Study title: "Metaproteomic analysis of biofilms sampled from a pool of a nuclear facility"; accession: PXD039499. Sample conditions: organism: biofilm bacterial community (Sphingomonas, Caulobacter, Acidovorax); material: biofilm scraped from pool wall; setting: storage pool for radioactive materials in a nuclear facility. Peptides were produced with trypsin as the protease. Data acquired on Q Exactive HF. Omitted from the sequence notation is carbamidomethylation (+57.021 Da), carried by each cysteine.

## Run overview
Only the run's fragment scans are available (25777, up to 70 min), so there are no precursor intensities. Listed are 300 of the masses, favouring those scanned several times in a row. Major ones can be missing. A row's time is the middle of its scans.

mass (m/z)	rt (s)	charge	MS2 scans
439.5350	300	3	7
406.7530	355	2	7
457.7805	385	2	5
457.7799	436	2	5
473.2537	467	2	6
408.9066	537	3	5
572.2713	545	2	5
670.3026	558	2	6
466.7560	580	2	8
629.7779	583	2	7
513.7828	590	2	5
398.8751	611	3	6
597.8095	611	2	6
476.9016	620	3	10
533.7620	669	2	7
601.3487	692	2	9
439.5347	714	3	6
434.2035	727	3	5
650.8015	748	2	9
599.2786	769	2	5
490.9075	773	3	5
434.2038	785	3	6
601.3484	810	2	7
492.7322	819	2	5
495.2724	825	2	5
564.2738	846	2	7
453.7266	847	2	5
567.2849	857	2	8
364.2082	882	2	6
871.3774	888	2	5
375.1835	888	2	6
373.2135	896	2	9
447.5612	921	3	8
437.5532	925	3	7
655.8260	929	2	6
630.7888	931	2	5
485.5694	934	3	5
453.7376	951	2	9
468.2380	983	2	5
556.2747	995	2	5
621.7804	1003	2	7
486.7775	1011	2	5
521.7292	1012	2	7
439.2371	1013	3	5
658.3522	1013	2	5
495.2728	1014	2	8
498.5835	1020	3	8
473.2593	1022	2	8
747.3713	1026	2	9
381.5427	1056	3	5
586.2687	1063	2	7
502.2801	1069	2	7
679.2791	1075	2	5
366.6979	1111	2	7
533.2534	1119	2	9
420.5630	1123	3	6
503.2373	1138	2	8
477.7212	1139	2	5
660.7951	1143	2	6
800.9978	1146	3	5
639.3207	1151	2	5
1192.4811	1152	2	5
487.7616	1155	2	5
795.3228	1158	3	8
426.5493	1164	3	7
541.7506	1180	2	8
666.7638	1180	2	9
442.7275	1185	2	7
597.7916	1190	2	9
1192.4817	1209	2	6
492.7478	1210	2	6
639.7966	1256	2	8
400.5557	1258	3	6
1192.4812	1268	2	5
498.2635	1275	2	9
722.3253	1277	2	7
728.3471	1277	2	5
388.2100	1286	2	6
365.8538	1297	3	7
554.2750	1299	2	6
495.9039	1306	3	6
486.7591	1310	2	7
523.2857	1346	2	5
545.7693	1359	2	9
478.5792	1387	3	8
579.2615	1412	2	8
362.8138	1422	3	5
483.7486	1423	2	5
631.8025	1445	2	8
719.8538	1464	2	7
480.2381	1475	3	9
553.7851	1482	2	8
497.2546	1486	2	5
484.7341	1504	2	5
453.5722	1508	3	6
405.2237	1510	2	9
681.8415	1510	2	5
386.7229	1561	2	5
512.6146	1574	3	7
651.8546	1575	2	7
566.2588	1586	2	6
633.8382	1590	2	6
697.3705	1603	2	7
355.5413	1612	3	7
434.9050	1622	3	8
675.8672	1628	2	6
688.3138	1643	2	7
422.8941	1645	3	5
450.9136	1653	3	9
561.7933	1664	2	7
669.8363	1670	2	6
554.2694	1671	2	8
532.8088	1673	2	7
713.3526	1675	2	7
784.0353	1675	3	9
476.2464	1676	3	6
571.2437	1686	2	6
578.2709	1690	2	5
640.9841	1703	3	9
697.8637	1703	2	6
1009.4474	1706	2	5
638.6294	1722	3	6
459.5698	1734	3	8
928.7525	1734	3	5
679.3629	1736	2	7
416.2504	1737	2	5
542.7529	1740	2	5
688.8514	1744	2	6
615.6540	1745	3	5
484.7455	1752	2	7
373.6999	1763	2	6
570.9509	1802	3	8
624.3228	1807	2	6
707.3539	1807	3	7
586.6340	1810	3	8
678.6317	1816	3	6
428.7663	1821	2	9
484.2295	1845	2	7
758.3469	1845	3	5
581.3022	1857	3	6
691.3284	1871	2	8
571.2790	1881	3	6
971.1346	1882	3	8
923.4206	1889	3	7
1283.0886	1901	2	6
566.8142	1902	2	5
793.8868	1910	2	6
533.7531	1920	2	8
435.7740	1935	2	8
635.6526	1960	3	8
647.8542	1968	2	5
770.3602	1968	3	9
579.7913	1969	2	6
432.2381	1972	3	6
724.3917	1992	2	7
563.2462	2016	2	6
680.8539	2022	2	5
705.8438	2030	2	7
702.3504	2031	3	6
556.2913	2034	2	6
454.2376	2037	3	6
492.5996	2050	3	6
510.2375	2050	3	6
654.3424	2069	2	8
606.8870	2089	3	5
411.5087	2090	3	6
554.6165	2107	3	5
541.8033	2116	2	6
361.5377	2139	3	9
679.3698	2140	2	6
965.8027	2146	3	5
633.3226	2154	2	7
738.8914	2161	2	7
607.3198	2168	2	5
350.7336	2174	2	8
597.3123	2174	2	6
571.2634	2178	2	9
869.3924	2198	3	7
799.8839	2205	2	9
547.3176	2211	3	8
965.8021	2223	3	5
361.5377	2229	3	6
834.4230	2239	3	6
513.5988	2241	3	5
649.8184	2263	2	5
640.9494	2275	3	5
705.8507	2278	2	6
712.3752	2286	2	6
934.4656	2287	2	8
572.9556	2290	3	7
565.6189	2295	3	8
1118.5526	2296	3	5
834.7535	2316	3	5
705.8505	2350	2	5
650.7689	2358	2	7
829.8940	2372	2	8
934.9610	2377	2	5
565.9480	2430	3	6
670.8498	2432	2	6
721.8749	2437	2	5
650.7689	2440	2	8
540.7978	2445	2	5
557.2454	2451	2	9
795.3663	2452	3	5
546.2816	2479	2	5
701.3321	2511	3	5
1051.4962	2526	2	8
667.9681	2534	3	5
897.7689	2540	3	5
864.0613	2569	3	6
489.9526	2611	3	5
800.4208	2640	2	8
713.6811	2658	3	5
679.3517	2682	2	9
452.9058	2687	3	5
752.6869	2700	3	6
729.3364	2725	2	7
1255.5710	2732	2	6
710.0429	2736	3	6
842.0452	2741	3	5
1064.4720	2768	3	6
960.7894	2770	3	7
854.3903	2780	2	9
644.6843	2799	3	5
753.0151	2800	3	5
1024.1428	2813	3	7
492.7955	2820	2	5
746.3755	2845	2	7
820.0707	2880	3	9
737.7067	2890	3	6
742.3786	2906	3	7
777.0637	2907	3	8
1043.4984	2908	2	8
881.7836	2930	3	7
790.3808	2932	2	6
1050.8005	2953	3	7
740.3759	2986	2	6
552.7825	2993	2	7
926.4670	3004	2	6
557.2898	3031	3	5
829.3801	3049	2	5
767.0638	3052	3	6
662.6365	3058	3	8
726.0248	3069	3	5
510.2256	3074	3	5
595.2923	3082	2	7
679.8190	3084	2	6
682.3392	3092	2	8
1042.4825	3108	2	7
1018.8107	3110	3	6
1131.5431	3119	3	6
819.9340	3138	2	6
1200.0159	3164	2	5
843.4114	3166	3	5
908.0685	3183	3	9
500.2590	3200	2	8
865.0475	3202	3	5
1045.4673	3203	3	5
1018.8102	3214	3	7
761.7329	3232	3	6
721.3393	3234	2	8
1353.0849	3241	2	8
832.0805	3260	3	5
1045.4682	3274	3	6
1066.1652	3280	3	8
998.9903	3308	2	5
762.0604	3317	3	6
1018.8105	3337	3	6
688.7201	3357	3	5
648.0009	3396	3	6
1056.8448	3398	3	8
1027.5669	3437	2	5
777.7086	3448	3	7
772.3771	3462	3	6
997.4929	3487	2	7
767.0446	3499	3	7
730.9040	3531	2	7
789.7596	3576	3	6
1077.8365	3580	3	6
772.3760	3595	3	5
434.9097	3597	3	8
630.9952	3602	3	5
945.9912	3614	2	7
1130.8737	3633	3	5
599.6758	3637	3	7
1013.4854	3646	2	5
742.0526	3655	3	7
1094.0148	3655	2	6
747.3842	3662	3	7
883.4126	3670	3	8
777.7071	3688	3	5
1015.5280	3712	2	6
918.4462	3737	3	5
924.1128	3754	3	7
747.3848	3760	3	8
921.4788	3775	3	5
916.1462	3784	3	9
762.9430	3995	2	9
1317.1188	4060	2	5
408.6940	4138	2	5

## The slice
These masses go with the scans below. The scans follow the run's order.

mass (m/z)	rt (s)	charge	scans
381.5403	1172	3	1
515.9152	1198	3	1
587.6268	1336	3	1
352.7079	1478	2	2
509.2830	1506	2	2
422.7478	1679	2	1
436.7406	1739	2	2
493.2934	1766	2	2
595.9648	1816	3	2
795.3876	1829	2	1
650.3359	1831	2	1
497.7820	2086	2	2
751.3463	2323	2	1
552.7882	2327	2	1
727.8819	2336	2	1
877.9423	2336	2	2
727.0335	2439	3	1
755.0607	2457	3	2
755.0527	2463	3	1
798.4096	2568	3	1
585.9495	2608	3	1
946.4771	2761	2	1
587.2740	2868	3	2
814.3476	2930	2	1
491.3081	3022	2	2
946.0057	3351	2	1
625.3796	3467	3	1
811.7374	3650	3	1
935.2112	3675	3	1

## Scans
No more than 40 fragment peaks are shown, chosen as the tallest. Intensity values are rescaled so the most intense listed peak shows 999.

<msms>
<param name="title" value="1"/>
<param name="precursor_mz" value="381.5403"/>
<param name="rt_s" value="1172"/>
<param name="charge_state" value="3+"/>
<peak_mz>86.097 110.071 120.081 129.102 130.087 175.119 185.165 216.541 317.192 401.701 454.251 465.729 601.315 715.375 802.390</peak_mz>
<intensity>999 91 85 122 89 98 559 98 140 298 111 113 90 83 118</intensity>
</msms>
Top candidate: VIGASNFHAAR
Conf.: very strong
Other possibilities: n/a
Ions assigned:
ion	m/z
imm. L/I	86.097
a2+	185.165
y7++	401.701
y3+	317.192
y7+	802.390
y9++	465.729
y4+	454.251
y1+	175.119
imm. H	110.071
y5+	601.315
imm. F	120.081
y6+	715.375

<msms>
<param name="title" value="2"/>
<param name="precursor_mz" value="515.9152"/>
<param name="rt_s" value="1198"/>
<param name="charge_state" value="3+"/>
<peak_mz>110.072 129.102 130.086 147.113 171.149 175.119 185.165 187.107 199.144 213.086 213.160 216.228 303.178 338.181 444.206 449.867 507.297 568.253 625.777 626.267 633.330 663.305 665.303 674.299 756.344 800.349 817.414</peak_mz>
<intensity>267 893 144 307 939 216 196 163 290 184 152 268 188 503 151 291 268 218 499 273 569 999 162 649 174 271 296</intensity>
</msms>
Top candidate: VVPDSFTHGSSEQR
Conf.: very strong
Other possibilities: n/a
Ions assigned:
ion	m/z
y6+	663.305
a2+	171.149
y12++	674.299
y11++	625.777
y12+++	449.867
b2+	199.144
imm. H	110.072
y10++	568.253
y1+	175.119
y2+	303.178
internal PD	213.086

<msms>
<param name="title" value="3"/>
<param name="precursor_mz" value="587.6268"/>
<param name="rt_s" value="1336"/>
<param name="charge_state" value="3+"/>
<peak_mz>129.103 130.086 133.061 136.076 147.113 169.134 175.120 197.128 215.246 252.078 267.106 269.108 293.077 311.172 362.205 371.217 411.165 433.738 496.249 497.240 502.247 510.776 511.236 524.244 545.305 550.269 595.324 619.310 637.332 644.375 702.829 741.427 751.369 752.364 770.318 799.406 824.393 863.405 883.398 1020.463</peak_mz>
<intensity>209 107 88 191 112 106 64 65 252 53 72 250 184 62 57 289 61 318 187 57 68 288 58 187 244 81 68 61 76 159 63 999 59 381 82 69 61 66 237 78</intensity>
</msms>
Top candidate: IGSHEIDMHPVNGQVK
Conf.: strong
Other possibilities: n/a
Ions assigned:
ion	m/z
y7+	741.427
b7+	752.364
y7++	371.217
internal MH	269.108
y5+	545.305
b8+	883.398
y1-H2O+	129.103
b5+	524.244
a5+	496.249
y6+	644.375
y1+	147.113
y1-NH3+	130.086
internal PV-CO	169.134
b9+	1020.463
b6+	637.332
internal PVNGQV	595.324
internal PV	197.128
internal PVN	311.172
y15++	824.393
internal GSHE	411.165

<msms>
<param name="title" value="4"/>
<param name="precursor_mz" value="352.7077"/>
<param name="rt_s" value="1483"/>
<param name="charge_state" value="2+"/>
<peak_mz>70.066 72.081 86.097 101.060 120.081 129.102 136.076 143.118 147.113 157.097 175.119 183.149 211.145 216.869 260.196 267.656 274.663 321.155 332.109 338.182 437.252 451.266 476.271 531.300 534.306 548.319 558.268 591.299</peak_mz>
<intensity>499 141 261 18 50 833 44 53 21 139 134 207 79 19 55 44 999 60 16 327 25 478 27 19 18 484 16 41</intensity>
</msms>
Top candidate: unidentified

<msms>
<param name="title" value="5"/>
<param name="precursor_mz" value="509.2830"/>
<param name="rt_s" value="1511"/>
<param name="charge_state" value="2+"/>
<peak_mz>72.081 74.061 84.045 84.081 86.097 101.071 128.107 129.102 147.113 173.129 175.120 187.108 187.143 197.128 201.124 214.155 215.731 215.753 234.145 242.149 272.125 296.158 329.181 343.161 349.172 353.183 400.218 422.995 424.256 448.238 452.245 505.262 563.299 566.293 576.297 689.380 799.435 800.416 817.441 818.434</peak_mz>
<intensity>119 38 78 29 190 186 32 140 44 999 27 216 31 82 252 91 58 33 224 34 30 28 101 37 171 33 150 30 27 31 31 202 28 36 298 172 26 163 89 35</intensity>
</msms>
Top candidate: TVQLAGVDSK
Conf.: very strong
Other possibilities: n/a
Ions assigned:
ion	m/z
a2+	173.129
y6+	576.297
b2+	201.124
y2+	234.145
y5+	505.262
imm. L/I	86.097
imm. Q	101.071
y7+	689.380
y3+	349.172
y8-NH3+	800.416
y8-H2O++	400.218
y1-H2O+	129.102
imm. V	72.081
b3+	329.181
internal QL-CO	214.155
y8+	817.441
imm. Q-NH3	84.045
y1+	147.113
a1+	74.061
internal AGVD	343.161
internal QL	242.149
y4+	448.238
internal GVD	272.125
imm. K-NH3	84.081
b4-H2O+	424.256
y8-H2O+	799.435

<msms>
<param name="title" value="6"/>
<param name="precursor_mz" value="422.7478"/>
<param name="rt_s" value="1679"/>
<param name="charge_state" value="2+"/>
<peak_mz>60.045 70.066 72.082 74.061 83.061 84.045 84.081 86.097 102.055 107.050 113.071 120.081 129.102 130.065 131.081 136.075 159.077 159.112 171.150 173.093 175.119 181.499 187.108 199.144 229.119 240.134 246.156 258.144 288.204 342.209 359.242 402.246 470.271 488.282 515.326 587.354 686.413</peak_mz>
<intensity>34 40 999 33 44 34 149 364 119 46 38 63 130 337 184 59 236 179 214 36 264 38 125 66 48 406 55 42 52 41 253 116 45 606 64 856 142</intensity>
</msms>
Top candidate: TGVIDLAR
Conf.: strong
Other possibilities: n/a
Ions assigned:
ion	m/z
imm. V	72.082
y5+	587.354
b3-H2O+	240.134
imm. L/I	86.097
y1+	175.119
y3+	359.242
b2+	159.077
a2+	131.081
y6+	686.413
y2+	246.156
y4-NH3++	229.119
b3+	258.144
y3-NH3+	342.209
a1+	74.061

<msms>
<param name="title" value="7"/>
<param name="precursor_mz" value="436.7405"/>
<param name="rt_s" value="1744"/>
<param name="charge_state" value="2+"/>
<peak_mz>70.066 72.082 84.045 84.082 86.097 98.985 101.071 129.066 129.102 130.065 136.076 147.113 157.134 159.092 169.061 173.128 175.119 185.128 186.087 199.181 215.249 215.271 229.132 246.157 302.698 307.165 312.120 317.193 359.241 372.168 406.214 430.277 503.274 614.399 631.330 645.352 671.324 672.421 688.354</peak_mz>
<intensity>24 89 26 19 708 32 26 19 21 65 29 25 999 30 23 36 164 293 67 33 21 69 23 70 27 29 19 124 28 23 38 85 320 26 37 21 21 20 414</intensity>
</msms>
Top candidate: ALGQWAAR
Conf.: very strong
Other possibilities: n/a
Ions assigned:
ion	m/z
a2+	157.134
imm. L/I	86.097
y6+	688.354
y4+	503.274
b2+	185.128
y1+	175.119
y3+	317.193
y2+	246.157
internal GQ	186.087
y5+	631.330
imm. W	159.092
imm. Q-NH3	84.045
imm. Q	101.071
internal GQW	372.168
y2-NH3+	229.132
y6-NH3+	671.324

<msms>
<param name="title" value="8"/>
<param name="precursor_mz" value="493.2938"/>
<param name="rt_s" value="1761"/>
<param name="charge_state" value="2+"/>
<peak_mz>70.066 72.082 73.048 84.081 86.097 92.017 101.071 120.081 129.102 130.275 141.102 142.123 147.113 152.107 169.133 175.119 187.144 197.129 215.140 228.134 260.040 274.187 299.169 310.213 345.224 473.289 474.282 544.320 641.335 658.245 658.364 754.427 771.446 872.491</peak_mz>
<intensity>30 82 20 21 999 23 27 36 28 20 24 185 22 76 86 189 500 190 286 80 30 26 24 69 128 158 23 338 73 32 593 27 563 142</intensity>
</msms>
Top candidate: LTLNAQAVR
Conf.: very strong
Other possibilities: n/a
Ions assigned:
ion	m/z
imm. L/I	86.097
y6+	658.364
y7+	771.446
a2+	187.144
y5+	544.320
b2+	215.140
b2-H2O+	197.129
y1+	175.119
y4+	473.289
y8+	872.491
y3+	345.224
imm. V	72.082
internal LN	228.134
y6-NH3+	641.335
b3-H2O+	310.213
y7-NH3+	754.427
imm. Q	101.071
y2+	274.187
internal LNA	299.169

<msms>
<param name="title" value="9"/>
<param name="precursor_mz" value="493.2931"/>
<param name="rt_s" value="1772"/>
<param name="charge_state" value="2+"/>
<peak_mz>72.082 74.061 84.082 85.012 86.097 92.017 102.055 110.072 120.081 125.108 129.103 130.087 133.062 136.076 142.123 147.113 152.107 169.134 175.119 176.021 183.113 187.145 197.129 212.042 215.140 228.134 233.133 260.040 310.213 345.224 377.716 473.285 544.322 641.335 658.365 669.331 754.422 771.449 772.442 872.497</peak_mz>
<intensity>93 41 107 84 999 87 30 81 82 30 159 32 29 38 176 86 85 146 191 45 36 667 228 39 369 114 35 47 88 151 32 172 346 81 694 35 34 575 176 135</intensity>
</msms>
The same precursor as scan 8 and at about the same time. Shared peaks include scan 8's b2+, y1+, y3+, y4+, y5+, y6+, y7+ and y8+.
Top candidate: LTLNAQAVR
Conf.: very strong
Other possibilities: n/a
Ions assigned:
ion	m/z
imm. L/I	86.097
y6+	658.365
a2+	187.145
y7+	771.449
b2+	215.140
y5+	544.322
b2-H2O+	197.129
y1+	175.119
y4+	473.285
y3+	345.224
y8+	872.497
internal LN	228.134
imm. V	72.082
b3-H2O+	310.213
y6-NH3+	641.335
imm. T	74.061
y7-NH3+	754.422
y7-NH3++	377.716

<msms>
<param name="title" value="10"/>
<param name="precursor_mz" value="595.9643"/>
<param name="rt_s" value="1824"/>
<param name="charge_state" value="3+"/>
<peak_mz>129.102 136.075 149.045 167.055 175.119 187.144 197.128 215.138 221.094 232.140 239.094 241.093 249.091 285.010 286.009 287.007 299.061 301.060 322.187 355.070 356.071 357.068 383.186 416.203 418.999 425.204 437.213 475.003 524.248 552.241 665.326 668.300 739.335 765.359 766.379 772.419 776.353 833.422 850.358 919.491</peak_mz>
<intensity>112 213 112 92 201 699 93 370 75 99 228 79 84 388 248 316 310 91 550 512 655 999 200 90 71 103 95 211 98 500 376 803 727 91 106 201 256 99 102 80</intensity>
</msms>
Top candidate: TLIKDGGSFQAGSYEGR
Conf.: very strong
Other possibilities: n/a
Ions assigned:
ion	m/z
y6+	668.300
y7+	739.335
a2+	187.144
b2+	215.138
imm. Y	136.075
y1+	175.119
b8+	772.419
y8-NH3+	850.358
y2+	232.140
y4+	524.248
b2-H2O+	197.128
b9+	919.491

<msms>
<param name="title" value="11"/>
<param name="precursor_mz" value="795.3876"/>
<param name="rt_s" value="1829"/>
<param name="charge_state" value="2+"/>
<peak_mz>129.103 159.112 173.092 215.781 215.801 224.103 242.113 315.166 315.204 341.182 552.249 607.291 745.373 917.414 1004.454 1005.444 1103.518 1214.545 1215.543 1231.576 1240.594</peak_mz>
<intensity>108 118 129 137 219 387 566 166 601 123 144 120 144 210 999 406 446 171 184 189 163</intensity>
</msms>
Top candidate: ATSVQVSGDDLSDPAK
Conf.: strong
Other possibilities: n/a
Ions assigned:
ion	m/z
y10+	1004.454
y3+	315.204
b3-H2O+	242.113
y11+	1103.518
y9+	917.414
y12+	1231.576
y12-NH3+ M+1	1215.543
y12-NH3+	1214.545
internal SVQ	315.166
y7+	745.373
b2+	173.092
b4-H2O+	341.182
y12-H2O++	607.291
y1-H2O+	129.103

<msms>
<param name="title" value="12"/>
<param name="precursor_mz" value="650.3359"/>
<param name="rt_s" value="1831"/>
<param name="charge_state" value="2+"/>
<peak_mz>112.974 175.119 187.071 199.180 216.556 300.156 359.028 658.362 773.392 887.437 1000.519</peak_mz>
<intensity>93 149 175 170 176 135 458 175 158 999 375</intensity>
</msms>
Top candidate: EGIINDQNQLR
Conf.: very strong
Other possibilities: n/a
Ions assigned:
ion	m/z
y7+	887.437
y8+	1000.519
y5+	658.362
b2+	187.071
y6+	773.392
y1+	175.119
b3+	300.156

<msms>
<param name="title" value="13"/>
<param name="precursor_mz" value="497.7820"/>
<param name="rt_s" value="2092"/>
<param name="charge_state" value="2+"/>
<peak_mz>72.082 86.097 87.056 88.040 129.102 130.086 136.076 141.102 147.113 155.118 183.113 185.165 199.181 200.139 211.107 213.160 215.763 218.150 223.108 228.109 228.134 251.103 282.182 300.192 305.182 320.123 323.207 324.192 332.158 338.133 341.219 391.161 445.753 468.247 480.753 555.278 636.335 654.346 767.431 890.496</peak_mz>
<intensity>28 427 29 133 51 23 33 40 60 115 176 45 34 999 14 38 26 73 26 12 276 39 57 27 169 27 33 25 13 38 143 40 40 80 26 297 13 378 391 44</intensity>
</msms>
Top candidate: NLLVSYSAK
Conf.: very strong
Other possibilities: n/a
Ions assigned:
ion	m/z
a2+	200.139
imm. L/I	86.097
y7+	767.431
y6+	654.346
y5+	555.278
b2+	228.134
y3+	305.182
b3+	341.219
y4+	468.247
y2+	218.150
y1+	147.113
internal LVS-H2O	282.182
y1-H2O+	129.102
internal LV-CO	185.165
internal SY	251.103
internal SYS	338.133
internal LV	213.160
b3-H2O+	323.207
imm. Y	136.076
a1+	87.056
imm. V	72.082
internal SYS-H2O	320.123
internal LVS	300.192
internal SY-CO	223.108
b3-NH3+	324.192
y1-NH3+	130.086
b2-NH3+	211.107
y6-H2O+	636.335

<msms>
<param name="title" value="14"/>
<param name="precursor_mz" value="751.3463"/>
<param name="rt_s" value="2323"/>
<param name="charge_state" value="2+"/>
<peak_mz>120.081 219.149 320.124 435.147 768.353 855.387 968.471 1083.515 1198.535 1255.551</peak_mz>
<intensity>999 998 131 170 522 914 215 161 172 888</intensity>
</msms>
Top candidate: VFGDDLSGASMSSTK
Conf.: strong
Other possibilities: n/a
Ions assigned:
ion	m/z
imm. F	120.081
a2+	219.149
y9+	855.387
y13+	1255.551
y8+	768.353
y10+	968.471
y12+	1198.535
y11+	1083.515
internal FGD	320.124

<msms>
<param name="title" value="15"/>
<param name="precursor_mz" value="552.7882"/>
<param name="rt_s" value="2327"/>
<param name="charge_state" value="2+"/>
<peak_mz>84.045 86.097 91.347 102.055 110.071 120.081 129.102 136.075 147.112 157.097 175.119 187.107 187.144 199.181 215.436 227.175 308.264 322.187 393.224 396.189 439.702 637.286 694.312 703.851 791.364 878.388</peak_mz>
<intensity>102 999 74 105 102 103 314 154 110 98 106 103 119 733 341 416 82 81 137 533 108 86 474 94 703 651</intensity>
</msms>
Top candidate: LLSPGEDAFR
Conf.: very strong
Other possibilities: n/a
Ions assigned:
ion	m/z
imm. L/I	86.097
a2+	199.181
y7+	791.364
y8+	878.388
y7++	396.189
y6+	694.312
b2+	227.175
y3+	393.224
y8++	439.702
y1+	175.119
imm. E	102.055
imm. F	120.081
imm. E-H2O	84.045
y5+	637.286
y2+	322.187

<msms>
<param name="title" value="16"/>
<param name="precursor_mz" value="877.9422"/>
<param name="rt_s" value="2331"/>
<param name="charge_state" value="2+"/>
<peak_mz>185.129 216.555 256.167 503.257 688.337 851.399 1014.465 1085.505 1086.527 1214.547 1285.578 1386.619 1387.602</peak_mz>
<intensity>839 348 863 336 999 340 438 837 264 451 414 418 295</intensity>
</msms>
Top candidate: LAALTAEAYYGQGNNAK
Conf.: very strong
Other possibilities: n/a
Ions assigned:
ion	m/z
y7+	688.337
b3+	256.167
b2+	185.129
y10+	1085.505
y11+	1214.547
y9+	1014.465
y13+	1386.619
y12+	1285.578
y8+	851.399
y5+	503.257

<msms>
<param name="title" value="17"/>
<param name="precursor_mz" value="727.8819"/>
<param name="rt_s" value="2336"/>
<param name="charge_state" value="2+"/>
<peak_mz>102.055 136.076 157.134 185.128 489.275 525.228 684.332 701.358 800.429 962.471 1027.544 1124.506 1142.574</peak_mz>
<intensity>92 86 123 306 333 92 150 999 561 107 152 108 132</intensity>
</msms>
Top candidate: LAENGGIVPDSLRN
Conf.: strong
Other possibilities: n/a
Ions assigned:
ion	m/z
y6+	701.358
y7+	800.429
y4+	489.275
b2+	185.128
y10+	1027.544
y6-NH3+	684.332
a2+	157.134
b6-NH3+	525.228
imm. E	102.055

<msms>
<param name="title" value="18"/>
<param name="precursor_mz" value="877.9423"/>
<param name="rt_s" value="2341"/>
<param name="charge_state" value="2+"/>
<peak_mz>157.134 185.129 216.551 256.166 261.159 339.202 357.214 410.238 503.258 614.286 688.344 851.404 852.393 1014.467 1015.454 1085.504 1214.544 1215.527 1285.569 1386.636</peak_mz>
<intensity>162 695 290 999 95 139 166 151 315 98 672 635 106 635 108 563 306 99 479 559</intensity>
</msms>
The same precursor as scan 16 and at about the same time. Recurring here: scan 16's b3+, y5+, y7+, y8+, y9+, y10+, y11+ and y13+.
Top candidate: LAALTAEAYYGQGNNAK
Conf.: very strong
Other possibilities: n/a
Ions assigned:
ion	m/z
b3+	256.166
b2+	185.129
y7+	688.344
y8+	851.404
y9+	1014.467
y10+	1085.504
y13+	1386.636
y5+	503.258
y11+	1214.544
internal AALT	357.214
a2+	157.134
y6-NH3+	614.286

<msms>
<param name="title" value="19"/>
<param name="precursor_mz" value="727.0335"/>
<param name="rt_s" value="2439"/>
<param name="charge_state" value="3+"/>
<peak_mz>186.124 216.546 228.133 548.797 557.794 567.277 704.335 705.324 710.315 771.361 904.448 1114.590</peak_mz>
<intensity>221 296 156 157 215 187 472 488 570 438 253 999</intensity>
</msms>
Top candidate: NVKEGQDFFPLTVHYQEK
Conf.: strong
Other possibilities: n/a
Ions assigned:
ion	m/z
y9+	1114.590
y5+	704.335
b7+	771.361
y7+	904.448
a2+	186.124
y9++	557.794
y4+	567.277
y9-H2O++	548.797

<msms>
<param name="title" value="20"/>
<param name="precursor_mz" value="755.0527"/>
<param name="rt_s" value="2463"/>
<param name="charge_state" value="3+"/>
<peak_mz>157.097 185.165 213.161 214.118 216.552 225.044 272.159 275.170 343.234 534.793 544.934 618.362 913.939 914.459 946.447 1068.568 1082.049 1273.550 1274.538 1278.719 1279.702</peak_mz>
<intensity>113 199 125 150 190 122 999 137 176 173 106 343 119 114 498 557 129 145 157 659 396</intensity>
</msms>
Top candidate: VGGAAYEAAGHPLPPETLEVAGR as its M+1 isotope
Conf.: weak
Other possibilities: n/a
Ions assigned:
ion	m/z
y12+	1278.719
y10+	1068.568
y10++	534.793
b3+	214.118
y22++	1082.049
b2+	157.097

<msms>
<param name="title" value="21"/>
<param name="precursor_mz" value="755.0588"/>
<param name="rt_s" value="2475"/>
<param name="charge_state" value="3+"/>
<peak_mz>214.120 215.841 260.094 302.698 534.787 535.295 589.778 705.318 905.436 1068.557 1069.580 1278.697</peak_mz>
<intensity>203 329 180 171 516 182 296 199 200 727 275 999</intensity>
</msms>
Top candidate: VGGAAYEAAGHPLPPETLEVAGR as its M+1 isotope
Conf.: weak
Other possibilities: n/a
Ions assigned:
ion	m/z
y12+	1278.697
y10+	1068.557
y10++	534.787
b3+	214.120

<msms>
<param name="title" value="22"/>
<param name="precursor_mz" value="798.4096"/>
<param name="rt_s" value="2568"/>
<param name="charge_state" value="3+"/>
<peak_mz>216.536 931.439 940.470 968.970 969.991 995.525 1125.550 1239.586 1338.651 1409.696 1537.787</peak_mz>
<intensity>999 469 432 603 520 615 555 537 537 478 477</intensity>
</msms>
Top candidate: AGIDVGTQIQAVNGESYTGDRLK as its M+1 isotope
Conf.: strong
Other possibilities: n/a
Ions assigned:
ion	m/z
y18++	968.970
y10+	1125.550
y11+	1239.586
y12+	1338.651
y13+	1409.696
y17++	940.470

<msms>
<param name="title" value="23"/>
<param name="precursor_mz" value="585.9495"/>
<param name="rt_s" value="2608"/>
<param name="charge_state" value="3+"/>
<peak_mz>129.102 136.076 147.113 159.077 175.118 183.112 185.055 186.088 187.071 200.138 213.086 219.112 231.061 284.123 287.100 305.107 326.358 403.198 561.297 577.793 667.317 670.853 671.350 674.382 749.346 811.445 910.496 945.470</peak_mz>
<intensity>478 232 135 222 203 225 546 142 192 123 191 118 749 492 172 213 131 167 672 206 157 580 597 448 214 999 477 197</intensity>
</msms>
Top candidate: DDGQPDAFVHISAVER
Conf.: strong
Other possibilities: n/a
Ions assigned:
ion	m/z
y7+	811.445
b2+	231.061
y5+	561.297
y12++ M+1	671.350
y12++	670.853
internal PDA	284.123
y8+	910.496
y6+	674.382
internal SA	159.077
y1+	175.118
internal DA	187.071
internal PD	213.086
internal PDAFVH	667.317
internal GQ	186.088
internal AF	219.112

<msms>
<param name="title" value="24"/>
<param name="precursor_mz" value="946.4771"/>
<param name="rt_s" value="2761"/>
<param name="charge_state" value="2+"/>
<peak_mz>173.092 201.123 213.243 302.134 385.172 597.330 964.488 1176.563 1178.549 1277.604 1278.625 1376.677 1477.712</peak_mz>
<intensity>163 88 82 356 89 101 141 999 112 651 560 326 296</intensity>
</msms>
Top candidate: TAEITVTPDEINQAYAR
Conf.: strong
Other possibilities: n/a
Ions assigned:
ion	m/z
y10+	1176.563
y11+	1277.604
b3+	302.134
y12+	1376.677
b2+	173.092
y8+	964.488
b6-H2O+	597.330
internal TV	201.123

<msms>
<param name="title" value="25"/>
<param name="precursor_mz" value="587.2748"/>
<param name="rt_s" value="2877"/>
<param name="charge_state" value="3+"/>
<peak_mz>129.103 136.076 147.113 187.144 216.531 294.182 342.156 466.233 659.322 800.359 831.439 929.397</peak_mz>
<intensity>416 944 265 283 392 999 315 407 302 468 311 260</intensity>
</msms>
Top candidate: GFHLGFTAEGNYGDFK
Conf.: strong
Other possibilities: n/a
Ions assigned:
ion	m/z
y2+	294.182
imm. Y	136.076
y7+	800.359
y1-H2O+	129.103
y4+	466.233
b3+	342.156
b6+	659.322
y1+	147.113
y8+	929.397

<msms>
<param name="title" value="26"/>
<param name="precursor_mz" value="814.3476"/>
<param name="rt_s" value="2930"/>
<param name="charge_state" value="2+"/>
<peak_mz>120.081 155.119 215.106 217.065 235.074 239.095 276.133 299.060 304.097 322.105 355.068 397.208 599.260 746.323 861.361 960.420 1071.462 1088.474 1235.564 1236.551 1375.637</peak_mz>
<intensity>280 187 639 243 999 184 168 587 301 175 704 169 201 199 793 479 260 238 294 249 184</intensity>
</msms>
Top candidate: M(ox)SSAFQVDFSDYSK
Conf.: very strong
Other possibilities: n/a
Ions assigned:
ion	m/z
b2+	235.074
y7+	861.361
y8+	960.420
b3-H2O+	304.097
y10+	1235.564
imm. F	120.081
y9-NH3+	1071.462
b2-H2O+	217.065
y9+	1088.474
y5+	599.260
y6+	746.323
y12-H2O+	1375.637
b3+	322.105
y3+	397.208
internal FQ	276.133

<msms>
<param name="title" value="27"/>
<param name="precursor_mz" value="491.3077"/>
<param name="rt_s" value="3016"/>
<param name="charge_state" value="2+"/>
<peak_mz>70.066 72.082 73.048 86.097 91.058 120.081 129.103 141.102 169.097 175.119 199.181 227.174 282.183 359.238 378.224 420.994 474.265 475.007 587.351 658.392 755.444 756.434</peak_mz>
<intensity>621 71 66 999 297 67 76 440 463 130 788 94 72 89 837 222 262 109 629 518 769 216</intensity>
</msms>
Top candidate: LIPAIDALR
Conf.: very strong
Other possibilities: n/a
Ions assigned:
ion	m/z
imm. L/I	86.097
y7++	378.224
a2+	199.181
y7+	755.444
y5+	587.351
imm. P	70.066
y6+	658.392
internal PA	169.097
internal PA-CO	141.102
y4+	474.265
y1+	175.119
b2+	227.174
y3+	359.238
internal IPA	282.183

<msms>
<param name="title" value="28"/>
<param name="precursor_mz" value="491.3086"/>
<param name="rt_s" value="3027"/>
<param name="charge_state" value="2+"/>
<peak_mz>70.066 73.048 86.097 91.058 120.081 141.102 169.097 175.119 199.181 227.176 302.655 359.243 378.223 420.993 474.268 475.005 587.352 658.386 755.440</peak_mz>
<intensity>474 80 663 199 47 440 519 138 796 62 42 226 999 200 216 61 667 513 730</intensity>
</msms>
Same precursor as scan 27 and at about the same time. The peaks in common include scan 27's b2+, y1+, y3+, y4+, y5+, y6+, y7+ and y7++.
Top candidate: LIPAIDALR
Conf.: very strong
Other possibilities: n/a
Ions assigned:
ion	m/z
y7++	378.223
a2+	199.181
y7+	755.440
y5+	587.352
imm. L/I	86.097
internal PA	169.097
y6+	658.386
imm. P	70.066
internal PA-CO	141.102
y3+	359.243
y4+	474.268
y1+	175.119
b2+	227.176

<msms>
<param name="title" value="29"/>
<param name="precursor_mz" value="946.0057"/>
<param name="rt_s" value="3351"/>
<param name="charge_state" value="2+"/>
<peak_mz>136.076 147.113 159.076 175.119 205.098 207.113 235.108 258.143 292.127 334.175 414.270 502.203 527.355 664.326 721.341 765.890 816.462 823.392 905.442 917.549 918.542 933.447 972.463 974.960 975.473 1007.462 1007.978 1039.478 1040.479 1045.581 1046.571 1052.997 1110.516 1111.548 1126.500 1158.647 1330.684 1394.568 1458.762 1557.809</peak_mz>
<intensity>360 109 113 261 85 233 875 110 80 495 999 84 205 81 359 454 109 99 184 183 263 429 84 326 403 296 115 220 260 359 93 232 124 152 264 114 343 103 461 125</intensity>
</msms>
Top candidate: YAVVGAGDITQSAMLPGIK
Conf.: very strong
Other possibilities: n/a
Ions assigned:
ion	m/z
y4+	414.270
b2+	235.108
b3+	334.175
y15+	1458.762
imm. Y	136.076
y10+	1045.581
y13+	1330.684
a2+	207.113
y5+	527.355
y16+	1557.809
y11+	1158.647
internal SA	159.076
y1+	147.113
y8+	816.462

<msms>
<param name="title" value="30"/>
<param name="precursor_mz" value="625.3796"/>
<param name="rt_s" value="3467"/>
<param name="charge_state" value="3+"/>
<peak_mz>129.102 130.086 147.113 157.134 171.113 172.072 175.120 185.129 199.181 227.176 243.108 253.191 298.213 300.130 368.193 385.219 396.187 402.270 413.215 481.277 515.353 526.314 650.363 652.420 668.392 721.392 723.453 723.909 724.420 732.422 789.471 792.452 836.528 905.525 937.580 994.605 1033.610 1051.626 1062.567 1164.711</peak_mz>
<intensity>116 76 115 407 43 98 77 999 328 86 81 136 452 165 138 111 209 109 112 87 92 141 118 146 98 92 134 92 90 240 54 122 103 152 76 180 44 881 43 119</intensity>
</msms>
Top candidate: IALIGAGNIGGTLAHLAALK
Conf.: very strong
Other possibilities: n/a
Ions assigned:
ion	m/z
b2+	185.129
y11+	1051.626
b3+	298.213
a2+	157.134
internal LI-CO	199.181
y16++	732.422
y10+	994.605
internal GAGN	300.130
y6+	652.420
y11++	526.314
y7+	723.453
y12+	1164.711
y1-H2O+	129.102
y1+	147.113
y4+	402.270
y8+	836.528
internal GN	172.072
y14++	668.392
y16-NH3++	723.909
y5+	515.353
internal LI	227.176
internal AGN	243.108
y1-NH3+	130.086
y9+	937.580
y11-H2O+	1033.610
internal IG	171.113

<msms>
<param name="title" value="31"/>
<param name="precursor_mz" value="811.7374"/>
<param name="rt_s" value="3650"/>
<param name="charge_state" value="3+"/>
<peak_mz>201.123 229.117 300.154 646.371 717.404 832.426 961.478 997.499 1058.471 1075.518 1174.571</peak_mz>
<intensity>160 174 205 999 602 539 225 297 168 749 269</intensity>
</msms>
Top candidate: VEADLAGPMLYVVNEDAPGFIGR
Conf.: strong
Other possibilities: n/a
Ions assigned:
ion	m/z
y6+	646.371
y10+	1075.518
y7+	717.404
y8+	832.426
b10+	997.499
y11+	1174.571
y9+	961.478
b3+	300.154
b2+	229.117
y10-NH3+	1058.471
a2+	201.123

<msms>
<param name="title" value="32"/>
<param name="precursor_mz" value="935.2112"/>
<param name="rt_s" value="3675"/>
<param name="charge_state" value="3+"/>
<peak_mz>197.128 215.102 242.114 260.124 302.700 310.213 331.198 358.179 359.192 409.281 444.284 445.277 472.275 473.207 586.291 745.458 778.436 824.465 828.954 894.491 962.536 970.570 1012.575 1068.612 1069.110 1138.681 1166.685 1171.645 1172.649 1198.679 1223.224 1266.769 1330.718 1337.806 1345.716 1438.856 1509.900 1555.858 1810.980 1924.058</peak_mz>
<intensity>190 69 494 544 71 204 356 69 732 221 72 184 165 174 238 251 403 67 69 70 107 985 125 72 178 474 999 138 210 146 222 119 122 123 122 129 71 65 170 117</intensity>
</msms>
Top candidate: TSAVIPVLVIDDAATAKPLAEALVAGGLK
Conf.: strong
Other possibilities: n/a
Ions assigned:
ion	m/z
y24++	1166.685
b4+	359.192
b3+	260.124
b3-H2O+	242.114
y12+	1138.681
a4+	331.198
y25++	1223.224
internal VIPV	409.281
internal VIP	310.213
internal PV	197.128
y5+	445.277
y22++ M+1	1069.110
y19+	1810.980
b5+	472.275
b24-NH3++	1171.645
y15+	1438.856
y14+	1337.806
y13+	1266.769
y20+	1924.058
y20++	962.536
y22++	1068.612
y16+	1509.900
b17-H2O++	824.465
Probably co-isolated: DVTPLM(ox)DIPQPFQILK [z=2] - b2+ 215.102, y6+ 745.458, y8+ 970.570, y10+ 1198.679, y11+ 1345.716, y13+ 1555.858

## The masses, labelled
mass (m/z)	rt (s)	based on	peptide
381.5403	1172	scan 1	VIGASNFHAAR
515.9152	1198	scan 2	VVPDSFTHGSSEQR
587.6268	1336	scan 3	IGSHEIDMHPVNGQVK
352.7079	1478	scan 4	unlabelled
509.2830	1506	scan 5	TVQLAGVDSK
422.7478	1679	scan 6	TGVIDLAR
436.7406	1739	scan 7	ALGQWAAR
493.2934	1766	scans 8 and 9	LTLNAQAVR
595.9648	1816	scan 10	TLIKDGGSFQAGSYEGR
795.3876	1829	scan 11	ATSVQVSGDDLSDPAK
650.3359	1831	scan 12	EGIINDQNQLR
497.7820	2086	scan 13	NLLVSYSAK
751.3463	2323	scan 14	VFGDDLSGASMSSTK
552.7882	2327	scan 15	LLSPGEDAFR
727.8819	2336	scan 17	LAENGGIVPDSLRN
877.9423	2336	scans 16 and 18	LAALTAEAYYGQGNNAK
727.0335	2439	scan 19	NVKEGQDFFPLTVHYQEK
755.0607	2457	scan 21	VGGAAYEAAGHPLPPETLEVAGR as its M+1 isotope (uncertain)
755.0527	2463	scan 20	VGGAAYEAAGHPLPPETLEVAGR as its M+1 isotope (uncertain)
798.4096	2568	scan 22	AGIDVGTQIQAVNGESYTGDRLK as its M+1 isotope
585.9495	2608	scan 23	DDGQPDAFVHISAVER
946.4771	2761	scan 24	TAEITVTPDEINQAYAR
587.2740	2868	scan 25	GFHLGFTAEGNYGDFK
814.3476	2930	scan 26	M(ox)SSAFQVDFSDYSK
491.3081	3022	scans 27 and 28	LIPAIDALR
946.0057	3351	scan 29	YAVVGAGDITQSAMLPGIK
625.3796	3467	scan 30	IALIGAGNIGGTLAHLAALK
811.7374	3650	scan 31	VEADLAGPMLYVVNEDAPGFIGR
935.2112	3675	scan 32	TSAVIPVLVIDDAATAKPLAEALVAGGLK